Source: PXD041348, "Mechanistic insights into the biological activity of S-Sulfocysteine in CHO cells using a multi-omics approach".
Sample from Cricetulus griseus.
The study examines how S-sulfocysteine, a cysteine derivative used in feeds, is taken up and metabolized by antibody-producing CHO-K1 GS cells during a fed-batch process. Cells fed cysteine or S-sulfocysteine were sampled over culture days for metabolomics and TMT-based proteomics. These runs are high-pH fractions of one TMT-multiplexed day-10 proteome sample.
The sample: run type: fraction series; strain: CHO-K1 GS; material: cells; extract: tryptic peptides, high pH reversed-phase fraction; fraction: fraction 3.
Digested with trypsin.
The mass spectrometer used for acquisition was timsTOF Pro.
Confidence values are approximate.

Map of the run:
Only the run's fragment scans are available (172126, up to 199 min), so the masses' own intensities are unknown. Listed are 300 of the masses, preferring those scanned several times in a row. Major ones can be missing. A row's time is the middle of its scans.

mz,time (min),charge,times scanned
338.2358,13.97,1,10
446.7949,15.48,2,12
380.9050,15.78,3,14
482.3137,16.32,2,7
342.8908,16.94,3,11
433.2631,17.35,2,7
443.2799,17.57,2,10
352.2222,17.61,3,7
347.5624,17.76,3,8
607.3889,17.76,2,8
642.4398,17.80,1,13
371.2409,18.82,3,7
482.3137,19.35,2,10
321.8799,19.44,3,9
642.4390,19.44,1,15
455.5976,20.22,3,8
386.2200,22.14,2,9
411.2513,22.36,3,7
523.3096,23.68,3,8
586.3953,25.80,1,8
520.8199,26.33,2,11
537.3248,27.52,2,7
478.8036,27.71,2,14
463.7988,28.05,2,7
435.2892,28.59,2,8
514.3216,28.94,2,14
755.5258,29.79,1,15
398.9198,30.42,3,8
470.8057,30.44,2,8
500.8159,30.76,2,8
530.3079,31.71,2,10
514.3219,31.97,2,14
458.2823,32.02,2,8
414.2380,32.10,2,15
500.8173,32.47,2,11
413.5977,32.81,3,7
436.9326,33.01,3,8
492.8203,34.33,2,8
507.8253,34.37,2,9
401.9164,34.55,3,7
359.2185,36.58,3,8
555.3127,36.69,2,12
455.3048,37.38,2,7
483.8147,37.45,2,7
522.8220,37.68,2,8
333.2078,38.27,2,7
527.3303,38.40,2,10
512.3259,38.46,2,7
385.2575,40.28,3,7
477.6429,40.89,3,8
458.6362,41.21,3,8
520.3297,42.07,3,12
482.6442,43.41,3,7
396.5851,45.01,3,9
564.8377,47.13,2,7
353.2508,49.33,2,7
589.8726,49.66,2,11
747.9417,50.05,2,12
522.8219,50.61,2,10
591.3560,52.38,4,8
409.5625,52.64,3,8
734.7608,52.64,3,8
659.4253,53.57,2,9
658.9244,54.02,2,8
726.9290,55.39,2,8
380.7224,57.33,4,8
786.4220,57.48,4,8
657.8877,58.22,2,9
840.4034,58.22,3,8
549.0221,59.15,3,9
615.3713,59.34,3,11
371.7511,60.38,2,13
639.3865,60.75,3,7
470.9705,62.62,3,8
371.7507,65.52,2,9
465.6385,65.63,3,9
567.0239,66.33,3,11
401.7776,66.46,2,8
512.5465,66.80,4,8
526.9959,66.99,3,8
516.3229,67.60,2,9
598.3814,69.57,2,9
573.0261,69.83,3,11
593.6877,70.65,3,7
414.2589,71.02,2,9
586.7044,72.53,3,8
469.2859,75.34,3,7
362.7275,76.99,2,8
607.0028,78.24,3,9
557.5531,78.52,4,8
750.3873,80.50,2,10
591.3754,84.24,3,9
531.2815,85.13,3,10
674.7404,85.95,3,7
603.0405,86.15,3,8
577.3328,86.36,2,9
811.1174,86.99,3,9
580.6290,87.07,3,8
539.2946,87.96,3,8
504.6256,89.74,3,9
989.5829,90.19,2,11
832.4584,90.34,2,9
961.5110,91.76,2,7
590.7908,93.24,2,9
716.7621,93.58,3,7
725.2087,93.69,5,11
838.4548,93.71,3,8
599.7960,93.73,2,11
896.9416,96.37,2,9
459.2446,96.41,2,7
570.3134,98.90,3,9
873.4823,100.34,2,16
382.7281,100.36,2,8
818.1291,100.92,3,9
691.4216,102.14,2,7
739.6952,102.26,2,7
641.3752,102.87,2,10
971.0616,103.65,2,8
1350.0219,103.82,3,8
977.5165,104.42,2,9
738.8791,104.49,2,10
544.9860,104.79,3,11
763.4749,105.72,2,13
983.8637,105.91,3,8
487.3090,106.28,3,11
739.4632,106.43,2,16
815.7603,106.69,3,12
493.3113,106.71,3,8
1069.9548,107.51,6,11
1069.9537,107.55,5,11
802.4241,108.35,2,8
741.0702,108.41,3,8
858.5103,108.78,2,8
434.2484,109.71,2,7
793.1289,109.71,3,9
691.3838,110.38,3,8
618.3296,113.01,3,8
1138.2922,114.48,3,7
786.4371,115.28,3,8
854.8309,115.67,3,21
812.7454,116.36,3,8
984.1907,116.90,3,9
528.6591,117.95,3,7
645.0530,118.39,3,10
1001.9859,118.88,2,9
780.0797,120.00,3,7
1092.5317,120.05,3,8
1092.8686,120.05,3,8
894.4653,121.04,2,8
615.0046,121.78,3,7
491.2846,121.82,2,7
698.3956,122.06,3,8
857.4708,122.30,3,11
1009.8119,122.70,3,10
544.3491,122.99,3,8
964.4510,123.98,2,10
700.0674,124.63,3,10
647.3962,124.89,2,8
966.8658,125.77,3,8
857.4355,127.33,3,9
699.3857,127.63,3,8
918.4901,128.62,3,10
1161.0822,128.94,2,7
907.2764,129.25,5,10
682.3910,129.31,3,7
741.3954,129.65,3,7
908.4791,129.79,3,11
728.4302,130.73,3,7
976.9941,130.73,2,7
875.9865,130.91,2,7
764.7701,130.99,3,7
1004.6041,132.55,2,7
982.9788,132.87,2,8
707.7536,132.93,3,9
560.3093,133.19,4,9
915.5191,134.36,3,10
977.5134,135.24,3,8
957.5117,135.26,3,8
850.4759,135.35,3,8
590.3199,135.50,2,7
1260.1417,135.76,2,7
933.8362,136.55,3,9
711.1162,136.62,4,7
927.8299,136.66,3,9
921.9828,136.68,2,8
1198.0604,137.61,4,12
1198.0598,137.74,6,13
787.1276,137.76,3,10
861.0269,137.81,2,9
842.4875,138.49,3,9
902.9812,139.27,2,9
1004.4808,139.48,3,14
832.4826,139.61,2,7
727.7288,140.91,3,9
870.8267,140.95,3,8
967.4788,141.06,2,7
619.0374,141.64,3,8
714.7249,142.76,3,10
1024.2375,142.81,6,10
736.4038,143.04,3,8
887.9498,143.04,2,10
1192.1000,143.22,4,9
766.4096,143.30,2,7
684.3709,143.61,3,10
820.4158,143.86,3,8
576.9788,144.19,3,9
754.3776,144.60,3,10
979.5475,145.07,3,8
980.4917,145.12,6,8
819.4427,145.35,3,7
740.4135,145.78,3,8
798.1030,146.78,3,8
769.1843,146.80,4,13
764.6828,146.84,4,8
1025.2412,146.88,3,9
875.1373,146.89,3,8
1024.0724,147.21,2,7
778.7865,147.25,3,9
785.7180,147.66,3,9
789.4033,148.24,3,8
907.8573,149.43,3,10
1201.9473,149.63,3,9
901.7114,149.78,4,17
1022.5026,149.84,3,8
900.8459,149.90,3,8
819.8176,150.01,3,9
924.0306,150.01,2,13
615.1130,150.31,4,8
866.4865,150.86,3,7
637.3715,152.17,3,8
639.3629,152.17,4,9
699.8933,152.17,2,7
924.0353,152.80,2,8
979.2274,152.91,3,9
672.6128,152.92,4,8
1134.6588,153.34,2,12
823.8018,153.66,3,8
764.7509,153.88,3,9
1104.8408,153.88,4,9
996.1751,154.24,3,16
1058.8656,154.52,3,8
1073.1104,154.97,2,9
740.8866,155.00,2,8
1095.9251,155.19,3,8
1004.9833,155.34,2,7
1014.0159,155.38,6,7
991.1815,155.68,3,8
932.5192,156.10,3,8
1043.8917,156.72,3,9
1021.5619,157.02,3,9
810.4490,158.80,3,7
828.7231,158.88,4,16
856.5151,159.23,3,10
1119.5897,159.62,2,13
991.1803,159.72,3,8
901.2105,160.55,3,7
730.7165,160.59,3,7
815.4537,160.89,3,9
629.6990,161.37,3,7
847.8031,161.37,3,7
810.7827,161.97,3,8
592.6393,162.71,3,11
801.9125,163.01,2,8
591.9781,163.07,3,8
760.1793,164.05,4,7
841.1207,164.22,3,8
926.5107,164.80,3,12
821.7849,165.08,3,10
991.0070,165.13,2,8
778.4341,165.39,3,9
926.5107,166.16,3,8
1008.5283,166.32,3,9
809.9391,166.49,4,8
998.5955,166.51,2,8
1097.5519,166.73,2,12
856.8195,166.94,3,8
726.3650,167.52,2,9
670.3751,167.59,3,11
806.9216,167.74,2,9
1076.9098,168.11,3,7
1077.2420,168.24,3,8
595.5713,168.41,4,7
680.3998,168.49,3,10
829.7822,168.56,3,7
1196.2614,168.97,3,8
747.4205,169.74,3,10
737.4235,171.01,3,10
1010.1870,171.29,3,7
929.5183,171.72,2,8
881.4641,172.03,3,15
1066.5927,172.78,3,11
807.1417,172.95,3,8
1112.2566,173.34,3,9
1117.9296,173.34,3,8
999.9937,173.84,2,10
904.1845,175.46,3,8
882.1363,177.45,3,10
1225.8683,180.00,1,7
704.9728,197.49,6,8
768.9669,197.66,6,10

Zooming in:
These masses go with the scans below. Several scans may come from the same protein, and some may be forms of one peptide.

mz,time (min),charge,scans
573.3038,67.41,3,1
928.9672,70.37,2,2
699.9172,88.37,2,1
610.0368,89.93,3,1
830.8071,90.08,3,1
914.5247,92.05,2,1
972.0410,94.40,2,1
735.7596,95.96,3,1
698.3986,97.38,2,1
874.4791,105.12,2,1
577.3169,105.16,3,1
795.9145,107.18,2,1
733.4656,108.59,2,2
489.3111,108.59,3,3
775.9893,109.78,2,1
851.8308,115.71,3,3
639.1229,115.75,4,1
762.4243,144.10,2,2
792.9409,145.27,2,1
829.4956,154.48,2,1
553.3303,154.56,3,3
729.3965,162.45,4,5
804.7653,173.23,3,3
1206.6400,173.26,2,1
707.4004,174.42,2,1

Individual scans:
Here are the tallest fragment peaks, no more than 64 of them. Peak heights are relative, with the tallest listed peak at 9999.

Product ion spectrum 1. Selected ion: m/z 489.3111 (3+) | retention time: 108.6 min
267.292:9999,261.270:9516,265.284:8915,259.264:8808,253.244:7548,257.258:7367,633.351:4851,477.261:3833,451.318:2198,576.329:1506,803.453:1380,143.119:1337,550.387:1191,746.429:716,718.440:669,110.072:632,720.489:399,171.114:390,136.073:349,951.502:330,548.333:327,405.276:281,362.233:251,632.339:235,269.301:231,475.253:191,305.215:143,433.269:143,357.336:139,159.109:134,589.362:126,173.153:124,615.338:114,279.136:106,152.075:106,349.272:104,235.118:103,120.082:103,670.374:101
Sequence: (tmtpro)-GDVGLGLVK(tmtpro)
Conf.: 0.99
Assignments: y1 at 451.318; y2 at 550.387; y4 at 720.489; b1 at 362.233; b2 at 477.261; b3 at 576.329; b4 at 633.351; b5 at 746.429; b6 at 803.453; b4-H2O at 615.338; a3 at 548.333; a5 at 718.440; whole tag at 305.215

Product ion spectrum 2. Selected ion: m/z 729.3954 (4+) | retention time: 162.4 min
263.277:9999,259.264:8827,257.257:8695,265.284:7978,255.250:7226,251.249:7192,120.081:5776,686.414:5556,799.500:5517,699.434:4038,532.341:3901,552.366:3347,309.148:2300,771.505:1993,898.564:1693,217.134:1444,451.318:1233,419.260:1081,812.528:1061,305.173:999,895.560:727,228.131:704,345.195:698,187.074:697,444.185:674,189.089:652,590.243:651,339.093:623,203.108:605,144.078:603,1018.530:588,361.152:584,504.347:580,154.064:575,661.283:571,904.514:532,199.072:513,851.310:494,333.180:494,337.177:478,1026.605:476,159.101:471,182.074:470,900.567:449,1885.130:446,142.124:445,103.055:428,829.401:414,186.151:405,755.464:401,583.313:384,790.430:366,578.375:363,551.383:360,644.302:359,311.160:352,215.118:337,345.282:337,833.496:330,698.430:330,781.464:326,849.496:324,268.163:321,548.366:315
Sequence: (tmtpro)-NLPGLVQEGEPFSEEATLFTK(tmtpro)
Conf.: 0.90
Assignments: y1 at 451.318; y2 at 552.366; y3 at 699.434; y4 at 812.528; b1 at 419.260; b2 at 532.341; b4 at 686.414; b5 at 799.500; b6 at 898.564; y5-H2O at 895.560; a2 at 504.347; a5 at 771.505; internal LPG at 268.163; internal PFSEE at 590.243; internal PFSEEA at 661.283; imm. F at 120.081

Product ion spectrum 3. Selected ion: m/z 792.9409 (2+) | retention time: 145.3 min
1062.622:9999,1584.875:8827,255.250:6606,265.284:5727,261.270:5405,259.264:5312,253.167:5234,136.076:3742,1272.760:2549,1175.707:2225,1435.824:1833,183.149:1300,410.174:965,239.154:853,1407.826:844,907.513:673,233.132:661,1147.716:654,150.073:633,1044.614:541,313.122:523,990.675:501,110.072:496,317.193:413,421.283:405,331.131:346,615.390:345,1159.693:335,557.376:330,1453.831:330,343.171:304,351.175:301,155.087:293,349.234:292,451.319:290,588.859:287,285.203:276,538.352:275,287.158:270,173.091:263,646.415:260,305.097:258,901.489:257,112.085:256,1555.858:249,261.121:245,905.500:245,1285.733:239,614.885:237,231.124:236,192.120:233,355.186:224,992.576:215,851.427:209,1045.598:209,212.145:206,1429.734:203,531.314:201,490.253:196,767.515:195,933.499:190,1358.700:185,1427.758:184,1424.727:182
Sequence: (tmtpro)-LRPLYDIPYM
Conf.: 0.45
Next best: other (prob. 0.55)
Assignments: y2 at 313.122; y3 at 410.174; b6 at 1062.622; b7 at 1175.707; b8 at 1272.760; b9 at 1435.824; b2-NH3 at 557.376; b4-NH3 at 767.515; b6-H2O at 1044.614; b6-NH3 at 1045.598; a7 at 1147.716; a9 at 1407.826; prec at 1584.875; imm. R-NH3 at 112.085; imm. Y at 136.076

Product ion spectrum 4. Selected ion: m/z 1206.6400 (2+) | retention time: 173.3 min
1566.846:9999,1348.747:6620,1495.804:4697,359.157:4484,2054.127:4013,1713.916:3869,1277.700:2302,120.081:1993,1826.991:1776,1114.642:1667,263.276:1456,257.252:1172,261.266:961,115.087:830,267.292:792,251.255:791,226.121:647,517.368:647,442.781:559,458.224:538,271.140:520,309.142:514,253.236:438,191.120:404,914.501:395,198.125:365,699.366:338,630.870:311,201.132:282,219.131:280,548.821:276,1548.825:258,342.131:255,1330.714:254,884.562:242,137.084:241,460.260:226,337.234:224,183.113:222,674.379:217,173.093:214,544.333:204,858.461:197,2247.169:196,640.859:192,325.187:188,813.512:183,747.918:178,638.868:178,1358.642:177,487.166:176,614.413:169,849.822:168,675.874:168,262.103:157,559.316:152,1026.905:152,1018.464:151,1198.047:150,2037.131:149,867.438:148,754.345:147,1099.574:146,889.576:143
Sequence: (tmtpro)-VLPAQATEYAFAFIQVPQD
Conf.: 0.99
Assignments: y2 at 262.103; y3 at 359.157; y4 at 458.224; y6 at 699.366; b2 at 517.368; b3 at 614.413; b5 at 813.512; b6 at 884.562; b8 at 1114.642; b9 at 1277.700; b10 at 1348.747; b11 at 1495.804; b12 at 1566.846; b13 at 1713.916; b14 at 1826.991; b16 at 2054.127; y3-NH3 at 342.131; b10-H2O at 1330.714; b12-H2O at 1548.825; b16-NH3 at 2037.131; internal AT at 173.093; internal AQA at 271.140; internal QVP at 325.187; imm. F at 120.081

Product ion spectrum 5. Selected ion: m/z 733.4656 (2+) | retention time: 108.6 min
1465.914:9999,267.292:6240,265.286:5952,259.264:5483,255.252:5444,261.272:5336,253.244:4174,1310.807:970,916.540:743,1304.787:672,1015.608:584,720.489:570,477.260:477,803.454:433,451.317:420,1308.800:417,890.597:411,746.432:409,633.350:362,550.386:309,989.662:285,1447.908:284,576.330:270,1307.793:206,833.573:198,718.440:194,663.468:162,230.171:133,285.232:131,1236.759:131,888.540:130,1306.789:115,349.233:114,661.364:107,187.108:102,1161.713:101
Same neutral mass as scan 1, in a different charge state and at about the same time. The peaks in common include that scan's b2, b3, b4, b5, b6, y1, y2 and y4.
Sequence: (tmtpro)-GDVGLGLVK(tmtpro)
Conf.: 0.90
Assignments: y1 at 451.317; y2 at 550.386; y3 at 663.468; y4 at 720.489; y5 at 833.573; y6 at 890.597; y7 at 989.662; b2 at 477.260; b3 at 576.330; b4 at 633.350; b5 at 746.432; b6 at 803.454; b7 at 916.540; b8 at 1015.608; a5 at 718.440; a7 at 888.540; prec at 1465.914

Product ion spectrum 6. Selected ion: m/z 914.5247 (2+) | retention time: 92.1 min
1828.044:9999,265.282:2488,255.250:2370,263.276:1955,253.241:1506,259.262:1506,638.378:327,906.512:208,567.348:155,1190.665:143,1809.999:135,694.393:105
Sequence: (tmtpro)-YVAPTANLDQK(tmtpro)
Conf.: 0.80
Next best: other (prob. 0.20)
Assignments: y3 at 694.393; y8 at 1190.665; b2 at 567.348; b3 at 638.378; prec at 1828.044

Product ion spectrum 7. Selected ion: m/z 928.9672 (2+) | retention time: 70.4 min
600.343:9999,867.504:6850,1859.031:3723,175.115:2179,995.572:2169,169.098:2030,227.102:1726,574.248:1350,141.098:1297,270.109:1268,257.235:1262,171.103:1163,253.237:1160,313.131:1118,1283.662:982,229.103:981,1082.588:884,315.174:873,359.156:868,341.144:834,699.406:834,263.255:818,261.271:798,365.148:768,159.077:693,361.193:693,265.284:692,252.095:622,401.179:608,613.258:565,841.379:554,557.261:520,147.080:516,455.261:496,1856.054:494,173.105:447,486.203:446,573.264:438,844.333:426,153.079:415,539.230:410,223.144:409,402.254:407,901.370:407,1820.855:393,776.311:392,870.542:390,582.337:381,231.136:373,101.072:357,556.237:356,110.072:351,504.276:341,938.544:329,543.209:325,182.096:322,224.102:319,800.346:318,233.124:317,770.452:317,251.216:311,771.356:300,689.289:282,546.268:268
Sequence: (ac)-ASSAQSGGSSGAPAVPTVQR
Conf.: 0.90
Assignments: y5 at 600.343; y6 at 699.406; y7 at 770.452; y8 at 867.504; y9 at 938.544; y10 at 995.572; y11 at 1082.588; y14 at 1283.662; b4 at 359.156; b6 at 574.248; y5-H2O at 582.337; b3-H2O at 270.109; b4-H2O at 341.144; b6-H2O at 556.237; b7-H2O at 613.258; b10-H2O at 844.333; b11-H2O at 901.370; internal SA at 159.077; internal AP at 169.098; imm. Q at 101.072

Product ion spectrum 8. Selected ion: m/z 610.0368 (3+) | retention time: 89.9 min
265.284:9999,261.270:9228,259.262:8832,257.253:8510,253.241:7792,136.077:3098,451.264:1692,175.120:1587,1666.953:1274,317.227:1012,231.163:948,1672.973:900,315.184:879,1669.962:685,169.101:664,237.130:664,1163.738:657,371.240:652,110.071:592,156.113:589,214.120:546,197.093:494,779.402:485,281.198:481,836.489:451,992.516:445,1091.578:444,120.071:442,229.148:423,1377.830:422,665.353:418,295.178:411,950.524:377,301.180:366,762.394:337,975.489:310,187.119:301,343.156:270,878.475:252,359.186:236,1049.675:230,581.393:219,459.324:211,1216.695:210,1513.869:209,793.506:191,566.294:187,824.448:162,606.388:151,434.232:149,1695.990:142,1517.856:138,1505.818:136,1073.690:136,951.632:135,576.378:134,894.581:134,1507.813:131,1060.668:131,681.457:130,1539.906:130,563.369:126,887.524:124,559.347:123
Sequence: (tmtpro)-K(tmtpro)VNVNVDYIR
Conf.: 0.90
Assignments: y1 at 175.120; y3 at 451.264; y4 at 566.294; y5 at 665.353; y6 at 779.402; y7 at 878.475; y8 at 992.516; y9 at 1091.578; b5 at 1163.738; b7 at 1377.830; y3-NH3 at 434.232; y8-NH3 at 975.489; imm. Y at 136.077

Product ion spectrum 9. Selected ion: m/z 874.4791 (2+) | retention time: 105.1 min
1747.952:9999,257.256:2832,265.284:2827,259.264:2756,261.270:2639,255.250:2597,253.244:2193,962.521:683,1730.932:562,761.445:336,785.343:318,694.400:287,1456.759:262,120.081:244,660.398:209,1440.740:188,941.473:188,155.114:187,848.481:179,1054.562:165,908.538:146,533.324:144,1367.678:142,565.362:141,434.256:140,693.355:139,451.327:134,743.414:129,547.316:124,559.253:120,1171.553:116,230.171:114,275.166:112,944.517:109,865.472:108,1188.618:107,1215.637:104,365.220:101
Sequence: (tmtpro)-EVC(cam)FTIENK(tmtpro)
Conf.: 0.90
Assignments: y2 at 565.362; y3 at 694.400; y5 at 908.538; y7 at 1215.637; b1 at 434.256; b2 at 533.324; b3 at 693.355; b5 at 941.473; b6 at 1054.562; prec-H2O^2+ at 865.472; prec at 1747.952; imm. F at 120.081

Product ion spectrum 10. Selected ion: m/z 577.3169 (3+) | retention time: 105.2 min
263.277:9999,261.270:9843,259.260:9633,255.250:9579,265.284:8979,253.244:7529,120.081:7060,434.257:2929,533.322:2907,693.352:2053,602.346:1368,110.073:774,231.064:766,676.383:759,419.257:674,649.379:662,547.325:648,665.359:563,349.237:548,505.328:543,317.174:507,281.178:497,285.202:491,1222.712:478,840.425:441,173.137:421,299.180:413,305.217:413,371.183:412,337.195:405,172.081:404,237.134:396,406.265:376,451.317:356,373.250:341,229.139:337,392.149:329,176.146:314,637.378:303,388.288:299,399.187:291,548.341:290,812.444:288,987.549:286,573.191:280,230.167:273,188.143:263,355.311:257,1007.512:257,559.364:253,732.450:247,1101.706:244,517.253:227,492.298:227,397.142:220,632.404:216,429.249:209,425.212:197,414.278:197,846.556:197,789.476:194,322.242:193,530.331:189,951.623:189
Sequence: (tmtpro)-EVC(cam)FTIE(-h2o)NK(tmtpro)
Conf.: 0.45
Next best: (tmtpro)-EVC(cam)FT(-h2o)IENK(tmtpro) (prob. 0.25); other (prob. 0.30)
The fragments leave the site open.
Assignments (top candidate): y1 at 451.317; y3 at 676.383; y4 at 789.476; b1 at 434.257; b2 at 533.322; b3 at 693.352; b4 at 840.425; y2-NH3 at 548.341; a1 at 406.265; a2 at 505.328; a3 at 665.359; imm. F at 120.081

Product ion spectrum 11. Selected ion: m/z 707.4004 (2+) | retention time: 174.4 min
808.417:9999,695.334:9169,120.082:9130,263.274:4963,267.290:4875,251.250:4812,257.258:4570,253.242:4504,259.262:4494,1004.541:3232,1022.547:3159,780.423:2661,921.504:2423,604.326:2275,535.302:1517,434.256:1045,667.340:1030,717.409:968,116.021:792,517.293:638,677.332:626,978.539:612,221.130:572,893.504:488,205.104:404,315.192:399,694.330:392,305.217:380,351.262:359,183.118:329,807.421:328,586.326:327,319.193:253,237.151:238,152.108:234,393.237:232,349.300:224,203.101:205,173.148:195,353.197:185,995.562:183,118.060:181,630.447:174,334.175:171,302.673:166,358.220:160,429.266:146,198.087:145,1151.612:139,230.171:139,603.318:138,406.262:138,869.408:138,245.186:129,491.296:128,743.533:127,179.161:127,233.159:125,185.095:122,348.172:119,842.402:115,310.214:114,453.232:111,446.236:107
Sequence: (tmtpro)-ETC(cam)LITFLL
Conf.: 0.99
Assignments: y2 at 245.186; b1 at 434.256; b2 at 535.302; b3 at 695.334; b4 at 808.417; b5 at 921.504; b6 at 1022.547; b2-H2O at 517.293; b6-H2O at 1004.541; b7-H2O at 1151.612; a1 at 406.262; a3 at 667.340; a4 at 780.423; a5 at 893.504; imm. F at 120.082

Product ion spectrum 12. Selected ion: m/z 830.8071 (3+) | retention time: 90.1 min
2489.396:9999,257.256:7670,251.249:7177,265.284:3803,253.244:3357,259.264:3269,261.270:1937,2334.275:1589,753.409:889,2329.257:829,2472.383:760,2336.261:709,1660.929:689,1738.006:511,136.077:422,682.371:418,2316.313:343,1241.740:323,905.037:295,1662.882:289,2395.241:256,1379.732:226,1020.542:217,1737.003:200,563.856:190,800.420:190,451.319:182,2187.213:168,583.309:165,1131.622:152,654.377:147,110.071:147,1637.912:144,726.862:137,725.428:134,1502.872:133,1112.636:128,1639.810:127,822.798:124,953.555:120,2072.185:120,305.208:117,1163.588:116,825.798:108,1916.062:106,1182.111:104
Sequence: (tmtpro)-DYVAPTANLDQK(tmtpro)DK(tmtpro)
Conf.: 0.90
Assignments: y1 at 451.319; y4^2+ at 563.856; y5 at 1241.740; y10 at 1738.006; y11^2+ at 905.037; b2 at 583.309; b3 at 682.371; b4 at 753.409; b13^2+ at 1020.542; a3 at 654.377; imm. Y at 136.077

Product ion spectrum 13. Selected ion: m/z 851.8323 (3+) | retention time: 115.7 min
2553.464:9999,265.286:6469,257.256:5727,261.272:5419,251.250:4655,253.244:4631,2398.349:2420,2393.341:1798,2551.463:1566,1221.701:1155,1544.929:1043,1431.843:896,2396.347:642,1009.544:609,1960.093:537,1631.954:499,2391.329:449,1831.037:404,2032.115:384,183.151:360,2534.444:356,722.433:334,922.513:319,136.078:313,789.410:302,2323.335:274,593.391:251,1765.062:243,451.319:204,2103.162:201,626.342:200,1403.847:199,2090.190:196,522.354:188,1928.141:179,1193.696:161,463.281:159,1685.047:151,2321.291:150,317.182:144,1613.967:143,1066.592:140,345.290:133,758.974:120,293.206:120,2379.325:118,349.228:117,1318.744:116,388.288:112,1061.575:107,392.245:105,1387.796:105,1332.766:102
Sequence: (tmtpro)-SAYYK(tmtpro)PLLSAEEAAK(tmtpro)
Conf.: 0.90
Assignments: y1 at 451.319; y2 at 522.354; y3 at 593.391; y4 at 722.433; y6 at 922.513; y7 at 1009.544; y10 at 1332.766; y11 at 1765.062; y12 at 1928.141; b1 at 392.245; b2 at 463.281; b3 at 626.342; b4 at 789.410; b5 at 1221.701; b7 at 1431.843; b8 at 1544.929; b9 at 1631.954; b13 at 2032.115; b14 at 2103.162; a7 at 1403.847; prec at 2553.464

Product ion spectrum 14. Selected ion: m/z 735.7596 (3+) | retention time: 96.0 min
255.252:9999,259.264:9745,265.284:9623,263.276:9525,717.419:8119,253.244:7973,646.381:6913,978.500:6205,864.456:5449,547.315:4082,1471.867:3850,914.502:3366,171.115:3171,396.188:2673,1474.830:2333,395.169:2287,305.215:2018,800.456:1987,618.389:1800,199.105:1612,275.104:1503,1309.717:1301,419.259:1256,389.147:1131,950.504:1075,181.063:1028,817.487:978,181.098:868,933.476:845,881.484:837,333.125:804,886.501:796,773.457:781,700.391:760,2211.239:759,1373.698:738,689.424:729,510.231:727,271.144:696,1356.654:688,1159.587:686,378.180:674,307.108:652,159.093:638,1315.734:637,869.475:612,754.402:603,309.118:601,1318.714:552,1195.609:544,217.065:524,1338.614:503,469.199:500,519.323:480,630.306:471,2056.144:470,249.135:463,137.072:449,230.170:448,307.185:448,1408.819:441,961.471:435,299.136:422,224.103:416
Sequence: (tmtpro)-AGNLARRAAATQPDGK(tmtpro)
Conf.: 0.40
Next best: other (prob. 0.60)
Assignments: y10 at 1318.714; y11 at 1474.830; y12^2+ at 773.457; b3 at 547.315; b15-NH3^2+ at 869.475; a3 at 519.323; whole tag at 305.215

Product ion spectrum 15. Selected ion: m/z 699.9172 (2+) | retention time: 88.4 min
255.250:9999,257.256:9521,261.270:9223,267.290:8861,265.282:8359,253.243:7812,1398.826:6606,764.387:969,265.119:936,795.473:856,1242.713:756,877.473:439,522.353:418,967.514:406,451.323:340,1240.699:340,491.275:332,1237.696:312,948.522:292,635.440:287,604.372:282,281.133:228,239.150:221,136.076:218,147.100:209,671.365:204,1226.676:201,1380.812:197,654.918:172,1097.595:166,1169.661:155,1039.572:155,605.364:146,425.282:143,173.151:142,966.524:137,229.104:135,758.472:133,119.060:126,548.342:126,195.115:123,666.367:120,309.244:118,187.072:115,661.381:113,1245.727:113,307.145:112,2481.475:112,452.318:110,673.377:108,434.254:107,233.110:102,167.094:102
Sequence: (tmtpro)-GELC(cam)IAK(tmtpro)
Conf.: 0.90
Assignments: y1 at 451.323; y2 at 522.353; y3 at 635.440; y4 at 795.473; b2 at 491.275; b3 at 604.372; b4 at 764.387; b5 at 877.473; b6 at 948.522; prec at 1398.826

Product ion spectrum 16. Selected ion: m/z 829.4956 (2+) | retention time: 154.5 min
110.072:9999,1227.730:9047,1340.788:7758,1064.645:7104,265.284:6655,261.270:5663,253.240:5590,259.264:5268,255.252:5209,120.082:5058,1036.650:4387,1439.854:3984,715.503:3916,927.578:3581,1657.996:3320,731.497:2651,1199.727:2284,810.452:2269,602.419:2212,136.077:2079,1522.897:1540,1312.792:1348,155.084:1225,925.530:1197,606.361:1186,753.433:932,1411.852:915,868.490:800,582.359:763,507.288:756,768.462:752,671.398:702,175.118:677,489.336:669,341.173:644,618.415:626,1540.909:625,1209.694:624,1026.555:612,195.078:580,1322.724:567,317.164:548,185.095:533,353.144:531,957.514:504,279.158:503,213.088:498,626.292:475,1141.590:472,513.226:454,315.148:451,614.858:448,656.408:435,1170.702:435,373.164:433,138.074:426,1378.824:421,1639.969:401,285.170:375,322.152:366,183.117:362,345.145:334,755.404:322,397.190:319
Sequence: (tmtpro)-ALLLPDHYLVTV
Conf.: 0.99
Assignments: b2 at 489.336; b3 at 602.419; b4 at 715.503; b6 at 927.578; b7 at 1064.645; b9 at 1340.788; b10 at 1439.854; b11 at 1540.909; b8-H2O at 1209.694; b11-H2O at 1522.897; a7 at 1036.650; a9 at 1312.792; internal PD at 213.088; internal PDHYL at 626.292; imm. H at 110.072; imm. Y at 136.077

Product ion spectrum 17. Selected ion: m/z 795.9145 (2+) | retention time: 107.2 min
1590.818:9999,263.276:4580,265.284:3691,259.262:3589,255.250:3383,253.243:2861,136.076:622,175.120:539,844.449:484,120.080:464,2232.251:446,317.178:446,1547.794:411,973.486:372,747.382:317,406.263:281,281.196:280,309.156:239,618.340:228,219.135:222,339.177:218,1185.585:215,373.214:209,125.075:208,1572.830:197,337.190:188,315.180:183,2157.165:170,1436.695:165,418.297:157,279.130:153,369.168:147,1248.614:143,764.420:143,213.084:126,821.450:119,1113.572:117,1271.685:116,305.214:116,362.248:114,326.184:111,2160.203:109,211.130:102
Sequence: (tmtpro)-TPDEPWAFPAR
Conf.: 0.75
Next best: other (prob. 0.25)
Assignments: y1 at 175.120; y8 at 973.486; y10 at 1185.585; b1 at 406.263; b3 at 618.340; b4 at 747.382; b5 at 844.449; b8 at 1248.614; y3-NH3 at 326.184; prec at 1590.818; imm. F at 120.080; whole tag at 305.214

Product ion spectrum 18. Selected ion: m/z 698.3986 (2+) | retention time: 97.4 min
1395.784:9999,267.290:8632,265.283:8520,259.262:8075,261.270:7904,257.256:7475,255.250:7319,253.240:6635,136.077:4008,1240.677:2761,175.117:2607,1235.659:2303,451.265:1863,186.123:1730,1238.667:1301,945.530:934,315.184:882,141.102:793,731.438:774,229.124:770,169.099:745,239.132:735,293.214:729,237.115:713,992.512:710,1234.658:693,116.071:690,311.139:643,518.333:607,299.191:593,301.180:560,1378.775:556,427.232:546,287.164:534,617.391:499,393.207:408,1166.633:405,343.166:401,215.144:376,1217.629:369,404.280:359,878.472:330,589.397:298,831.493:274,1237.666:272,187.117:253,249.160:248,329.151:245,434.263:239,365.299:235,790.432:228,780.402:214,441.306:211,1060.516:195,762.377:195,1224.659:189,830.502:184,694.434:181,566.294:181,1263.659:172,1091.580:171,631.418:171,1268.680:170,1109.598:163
Against scan 8, this peptide measures about 432.31 Da lighter. Recurring here: that scan's y1, y3, y4, y7 and y8. Shifted by that mass: scan 8's b5 to 731.438 (b4 here), b7 to 945.530 (b6 here).
Sequence: (tmtpro)-VNVNVDYIR
Conf.: 0.90
Assignments: y1 at 175.117; y3 at 451.265; y4 at 566.294; y7 at 878.472; y8 at 992.512; b1 at 404.280; b3 at 617.391; b4 at 731.438; b5 at 830.502; b6 at 945.530; y6-NH3 at 762.377; b7-NH3 at 1091.580; a3 at 589.397; prec at 1395.784; imm. Y at 136.077

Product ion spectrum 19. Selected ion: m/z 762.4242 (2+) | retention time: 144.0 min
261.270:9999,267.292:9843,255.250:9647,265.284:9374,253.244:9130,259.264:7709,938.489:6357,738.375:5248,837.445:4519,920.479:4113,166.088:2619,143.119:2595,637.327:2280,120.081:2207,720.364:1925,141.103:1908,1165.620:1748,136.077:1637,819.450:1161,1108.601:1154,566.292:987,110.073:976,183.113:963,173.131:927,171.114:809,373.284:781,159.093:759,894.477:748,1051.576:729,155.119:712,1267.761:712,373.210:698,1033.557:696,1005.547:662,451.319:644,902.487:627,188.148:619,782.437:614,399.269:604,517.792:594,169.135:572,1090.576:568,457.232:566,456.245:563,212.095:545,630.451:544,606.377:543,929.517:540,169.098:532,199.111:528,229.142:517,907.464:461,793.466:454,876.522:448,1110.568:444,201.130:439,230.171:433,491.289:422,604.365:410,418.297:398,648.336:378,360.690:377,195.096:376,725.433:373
Sequence: (tmtpro)-TC(cam)ATVTIGGINI
Conf.: 0.99
Assignments: b2 at 566.292; b3 at 637.327; b4 at 738.375; b5 at 837.445; b6 at 938.489; b7 at 1051.576; b8 at 1108.601; b9 at 1165.620; y5-NH3 at 456.245; b4-H2O at 720.364; b6-H2O at 920.479; b7-H2O at 1033.557; b8-H2O at 1090.576; internal ATVT at 373.210

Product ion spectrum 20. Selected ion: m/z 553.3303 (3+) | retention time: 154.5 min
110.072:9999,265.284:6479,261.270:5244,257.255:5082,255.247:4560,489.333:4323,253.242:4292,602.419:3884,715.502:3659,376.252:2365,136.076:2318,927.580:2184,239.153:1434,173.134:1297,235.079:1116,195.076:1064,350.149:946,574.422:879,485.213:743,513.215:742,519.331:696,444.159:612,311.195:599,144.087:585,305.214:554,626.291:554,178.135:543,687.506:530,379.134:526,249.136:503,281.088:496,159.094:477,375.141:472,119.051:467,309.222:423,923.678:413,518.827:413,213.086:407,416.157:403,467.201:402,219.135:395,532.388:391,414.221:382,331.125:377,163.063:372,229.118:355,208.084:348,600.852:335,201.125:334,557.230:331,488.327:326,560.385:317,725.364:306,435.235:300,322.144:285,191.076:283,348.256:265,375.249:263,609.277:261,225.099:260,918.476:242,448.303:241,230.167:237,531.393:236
Same neutral mass as scan 16, at another charge and at about the same time. Shared peaks include scan 16's b2, b3, b4 and b6.
Sequence: (tmtpro)-ALLLPDHYLVTV
Conf.: 0.98
Assignments: y2 at 219.135; b1 at 376.252; b2 at 489.333; b3 at 602.419; b4 at 715.502; b6 at 927.580; y2-H2O at 201.125; a1 at 348.256; a3 at 574.422; a4 at 687.506; internal DHY at 416.157; internal PDHYL at 626.291; internal PDHYLV at 725.364; imm. H at 110.072; imm. Y at 136.076; whole tag at 305.214

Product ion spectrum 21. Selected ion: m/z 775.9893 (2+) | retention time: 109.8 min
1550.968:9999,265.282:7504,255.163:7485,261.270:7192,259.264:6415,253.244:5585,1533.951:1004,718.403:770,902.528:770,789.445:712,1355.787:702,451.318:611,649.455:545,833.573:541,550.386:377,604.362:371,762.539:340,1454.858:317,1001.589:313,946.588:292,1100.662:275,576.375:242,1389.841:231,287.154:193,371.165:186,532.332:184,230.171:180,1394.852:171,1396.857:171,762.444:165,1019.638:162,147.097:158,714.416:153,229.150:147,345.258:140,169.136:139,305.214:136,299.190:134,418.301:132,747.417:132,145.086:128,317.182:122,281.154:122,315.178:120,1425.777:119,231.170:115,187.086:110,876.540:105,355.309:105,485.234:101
Sequence: (tmtpro)-LNADAIVVK(tmtpro)
Conf.: 0.90
Assignments: y1 at 451.318; y2 at 550.386; y3 at 649.455; y4 at 762.539; y5 at 833.573; y7 at 1019.638; b1 at 418.301; b2 at 532.332; b4 at 718.403; b5 at 789.445; b6 at 902.528; b7 at 1001.589; b8 at 1100.662; prec at 1550.968; whole tag at 305.214

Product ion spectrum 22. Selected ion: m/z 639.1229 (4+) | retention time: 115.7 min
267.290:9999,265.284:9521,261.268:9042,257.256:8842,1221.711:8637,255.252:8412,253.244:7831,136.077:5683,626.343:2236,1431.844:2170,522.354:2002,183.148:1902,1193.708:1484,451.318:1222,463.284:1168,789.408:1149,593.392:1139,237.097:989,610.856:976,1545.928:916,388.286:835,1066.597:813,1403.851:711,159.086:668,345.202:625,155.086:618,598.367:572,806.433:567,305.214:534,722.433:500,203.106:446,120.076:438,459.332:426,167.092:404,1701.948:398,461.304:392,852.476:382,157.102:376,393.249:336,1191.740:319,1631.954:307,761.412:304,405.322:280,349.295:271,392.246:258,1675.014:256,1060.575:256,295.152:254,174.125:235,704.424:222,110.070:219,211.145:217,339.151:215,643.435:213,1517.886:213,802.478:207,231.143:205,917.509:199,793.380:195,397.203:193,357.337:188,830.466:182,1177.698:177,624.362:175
Same neutral mass as scan 13, at another charge and at about the same time. The peaks in common include that scan's b4, b5, b7, b9, y1, y2, y3 and y4.
Sequence: (tmtpro)-SAYYK(tmtpro)PLLSAEEAAK(tmtpro)
Conf.: 0.99
Assignments: y1 at 451.318; y2 at 522.354; y3 at 593.392; y4 at 722.433; b1 at 392.246; b2 at 463.284; b3 at 626.343; b4 at 789.408; b5 at 1221.711; b7 at 1431.844; b9 at 1631.954; y4-H2O at 704.424; a4 at 761.412; a5 at 1193.708; a7 at 1403.851; internal AYYK(tmtpro) at 830.466; imm. Y at 136.077; whole tag at 305.214

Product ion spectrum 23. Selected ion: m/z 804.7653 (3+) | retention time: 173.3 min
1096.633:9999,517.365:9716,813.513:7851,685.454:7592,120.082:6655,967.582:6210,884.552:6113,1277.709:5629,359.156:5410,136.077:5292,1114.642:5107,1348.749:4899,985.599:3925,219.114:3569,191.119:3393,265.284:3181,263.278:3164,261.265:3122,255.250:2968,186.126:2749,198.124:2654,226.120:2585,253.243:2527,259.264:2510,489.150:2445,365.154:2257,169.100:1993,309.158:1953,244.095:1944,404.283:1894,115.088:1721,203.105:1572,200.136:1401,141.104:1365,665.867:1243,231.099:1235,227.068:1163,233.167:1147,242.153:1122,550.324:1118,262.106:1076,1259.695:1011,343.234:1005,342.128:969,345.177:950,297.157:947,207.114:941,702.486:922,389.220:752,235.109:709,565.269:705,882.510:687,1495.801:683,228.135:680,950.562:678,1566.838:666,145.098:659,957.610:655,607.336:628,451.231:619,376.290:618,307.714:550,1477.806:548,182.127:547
The same neutral mass as scan 4, in a different charge state and at about the same time. Recurring here: that scan's b6, b8, b9, b10, b11, b12, y2 and y3.
Sequence: (tmtpro)-VLPAQATEYAFAFIQVPQD
Conf.: 0.99
Assignments: y2 at 262.106; y3 at 359.156; b1 at 404.283; b2 at 517.365; b4 at 685.454; b5 at 813.513; b6 at 884.552; b7 at 985.599; b8 at 1114.642; b9 at 1277.709; b10 at 1348.749; b11 at 1495.801; b12 at 1566.838; y2-H2O at 244.095; y3-NH3 at 342.128; b7-H2O at 967.582; b8-H2O at 1096.633; b9-H2O at 1259.695; b11-H2O at 1477.806; a1 at 376.290; a7 at 957.610; internal AF-CO at 191.119; internal PQ-CO at 198.124; internal YA-CO at 207.114; internal AF at 219.114; internal PQ at 226.120; internal QV at 228.135; internal TE at 231.099; internal YA at 235.109; internal PAQ at 297.157; internal FIQ at 389.220; imm. F at 120.082; imm. Y at 136.077

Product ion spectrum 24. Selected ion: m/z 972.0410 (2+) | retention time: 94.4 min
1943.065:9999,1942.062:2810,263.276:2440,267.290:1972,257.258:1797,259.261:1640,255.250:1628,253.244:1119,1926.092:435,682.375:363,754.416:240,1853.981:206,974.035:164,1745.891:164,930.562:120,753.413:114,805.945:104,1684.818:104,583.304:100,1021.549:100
Against scan 12, the neutral mass is about 547.33 Da lighter. The peaks in common include that scan's b2, b3 and b4.
Sequence: (tmtpro)-DYVAPTANLDQK(tmtpro)
Conf.: 0.90
Assignments: b2 at 583.304; b3 at 682.375; b4 at 753.413; prec at 1943.065

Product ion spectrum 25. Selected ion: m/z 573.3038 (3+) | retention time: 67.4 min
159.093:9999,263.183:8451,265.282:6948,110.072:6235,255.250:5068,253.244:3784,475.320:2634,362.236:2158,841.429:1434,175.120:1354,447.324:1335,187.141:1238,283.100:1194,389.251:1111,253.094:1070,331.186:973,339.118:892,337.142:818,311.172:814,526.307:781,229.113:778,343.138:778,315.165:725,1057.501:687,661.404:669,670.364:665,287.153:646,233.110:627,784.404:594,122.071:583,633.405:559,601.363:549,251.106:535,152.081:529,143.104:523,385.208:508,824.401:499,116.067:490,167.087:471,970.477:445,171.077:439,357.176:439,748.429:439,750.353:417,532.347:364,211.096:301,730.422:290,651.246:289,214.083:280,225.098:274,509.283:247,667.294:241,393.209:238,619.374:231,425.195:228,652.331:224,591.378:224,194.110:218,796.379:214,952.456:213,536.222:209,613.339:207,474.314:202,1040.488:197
Sequence: (tmtpro)-GIWSEGNGSHTIR
Conf.: 0.99
Assignments: y1 at 175.120; y3 at 389.251; y4 at 526.307; y5 at 613.339; y6 at 670.364; y7 at 784.404; y8 at 841.429; y9 at 970.477; y10 at 1057.501; b1 at 362.236; b2 at 475.320; b3 at 661.404; b4 at 748.429; y4-NH3 at 509.283; y8-NH3 at 824.401; y9-H2O at 952.456; y10-NH3 at 1040.488; b4-H2O at 730.422; a2 at 447.324; a3 at 633.405; internal SH at 225.098; imm. H at 110.072; imm. W at 159.093

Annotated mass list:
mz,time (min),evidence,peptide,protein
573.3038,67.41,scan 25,(tmtpro)-GIWSEGNGSHTIR,Snd1
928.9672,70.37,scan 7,(ac)-ASSAQSGGSSGAPAVPTVQR,Snd1
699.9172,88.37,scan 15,(tmtpro)-GELC(cam)IAK(tmtpro),Snd1
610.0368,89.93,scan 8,(tmtpro)-K(tmtpro)VNVNVDYIR,Snd1
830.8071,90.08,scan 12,(tmtpro)-DYVAPTANLDQK(tmtpro)DK(tmtpro),Snd1
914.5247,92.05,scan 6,(tmtpro)-YVAPTANLDQK(tmtpro) (uncertain),"Snd1, if the peptide is right"
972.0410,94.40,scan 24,(tmtpro)-DYVAPTANLDQK(tmtpro),Snd1
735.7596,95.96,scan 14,(tmtpro)-AGNLARRAAATQPDGK(tmtpro) (only a guess),"Snd1, if the peptide is right"
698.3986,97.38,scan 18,(tmtpro)-VNVNVDYIR,Snd1
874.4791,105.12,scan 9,(tmtpro)-EVC(cam)FTIENK(tmtpro),Snd1
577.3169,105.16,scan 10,(tmtpro)-EVC(cam)FTIE(-h2o)NK(tmtpro) (only a guess),"Snd1, if the peptide is right"
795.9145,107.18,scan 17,(tmtpro)-TPDEPWAFPAR (uncertain),"Snd1, if the peptide is right"
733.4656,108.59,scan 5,(tmtpro)-GDVGLGLVK(tmtpro),Snd1
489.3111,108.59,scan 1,(tmtpro)-GDVGLGLVK(tmtpro),Snd1
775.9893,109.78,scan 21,(tmtpro)-LNADAIVVK(tmtpro),Snd1
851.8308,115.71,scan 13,(tmtpro)-SAYYK(tmtpro)PLLSAEEAAK(tmtpro),Snd1
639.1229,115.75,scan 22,(tmtpro)-SAYYK(tmtpro)PLLSAEEAAK(tmtpro),Snd1
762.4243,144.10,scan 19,(tmtpro)-TC(cam)ATVTIGGINI,Snd1
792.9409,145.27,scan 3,(tmtpro)-LRPLYDIPYM (only a guess),"Snd1, if the peptide is right"
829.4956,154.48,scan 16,(tmtpro)-ALLLPDHYLVTV,Snd1
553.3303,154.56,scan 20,(tmtpro)-ALLLPDHYLVTV,Snd1
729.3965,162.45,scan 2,(tmtpro)-NLPGLVQEGEPFSEEATLFTK(tmtpro),Snd1
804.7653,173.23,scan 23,(tmtpro)-VLPAQATEYAFAFIQVPQD,Snd1
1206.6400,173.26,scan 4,(tmtpro)-VLPAQATEYAFAFIQVPQD,Snd1
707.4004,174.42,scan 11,(tmtpro)-ETC(cam)LITFLL,Snd1

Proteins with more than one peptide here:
- Scans 1, 2, 4, 5, 7, 8, 9, 11, 12, 13, 15, 16, 18, 19, 20, 21, 22, 23, 24 and 25: 16 peptides of Staphylococcal nuclease domain-containing protein (Snd1, A0A9J7JA06). These scans cover residues 2-21, 94-102, 162-174, 210-221, 328-341, 351-359, 414-423, 439-450, 547-555, 566-586, 637-651, 733-739, 799-817 and 860-868 of its 921 residues. Scans 3, 6, 10, 14 and 17 may belong here too.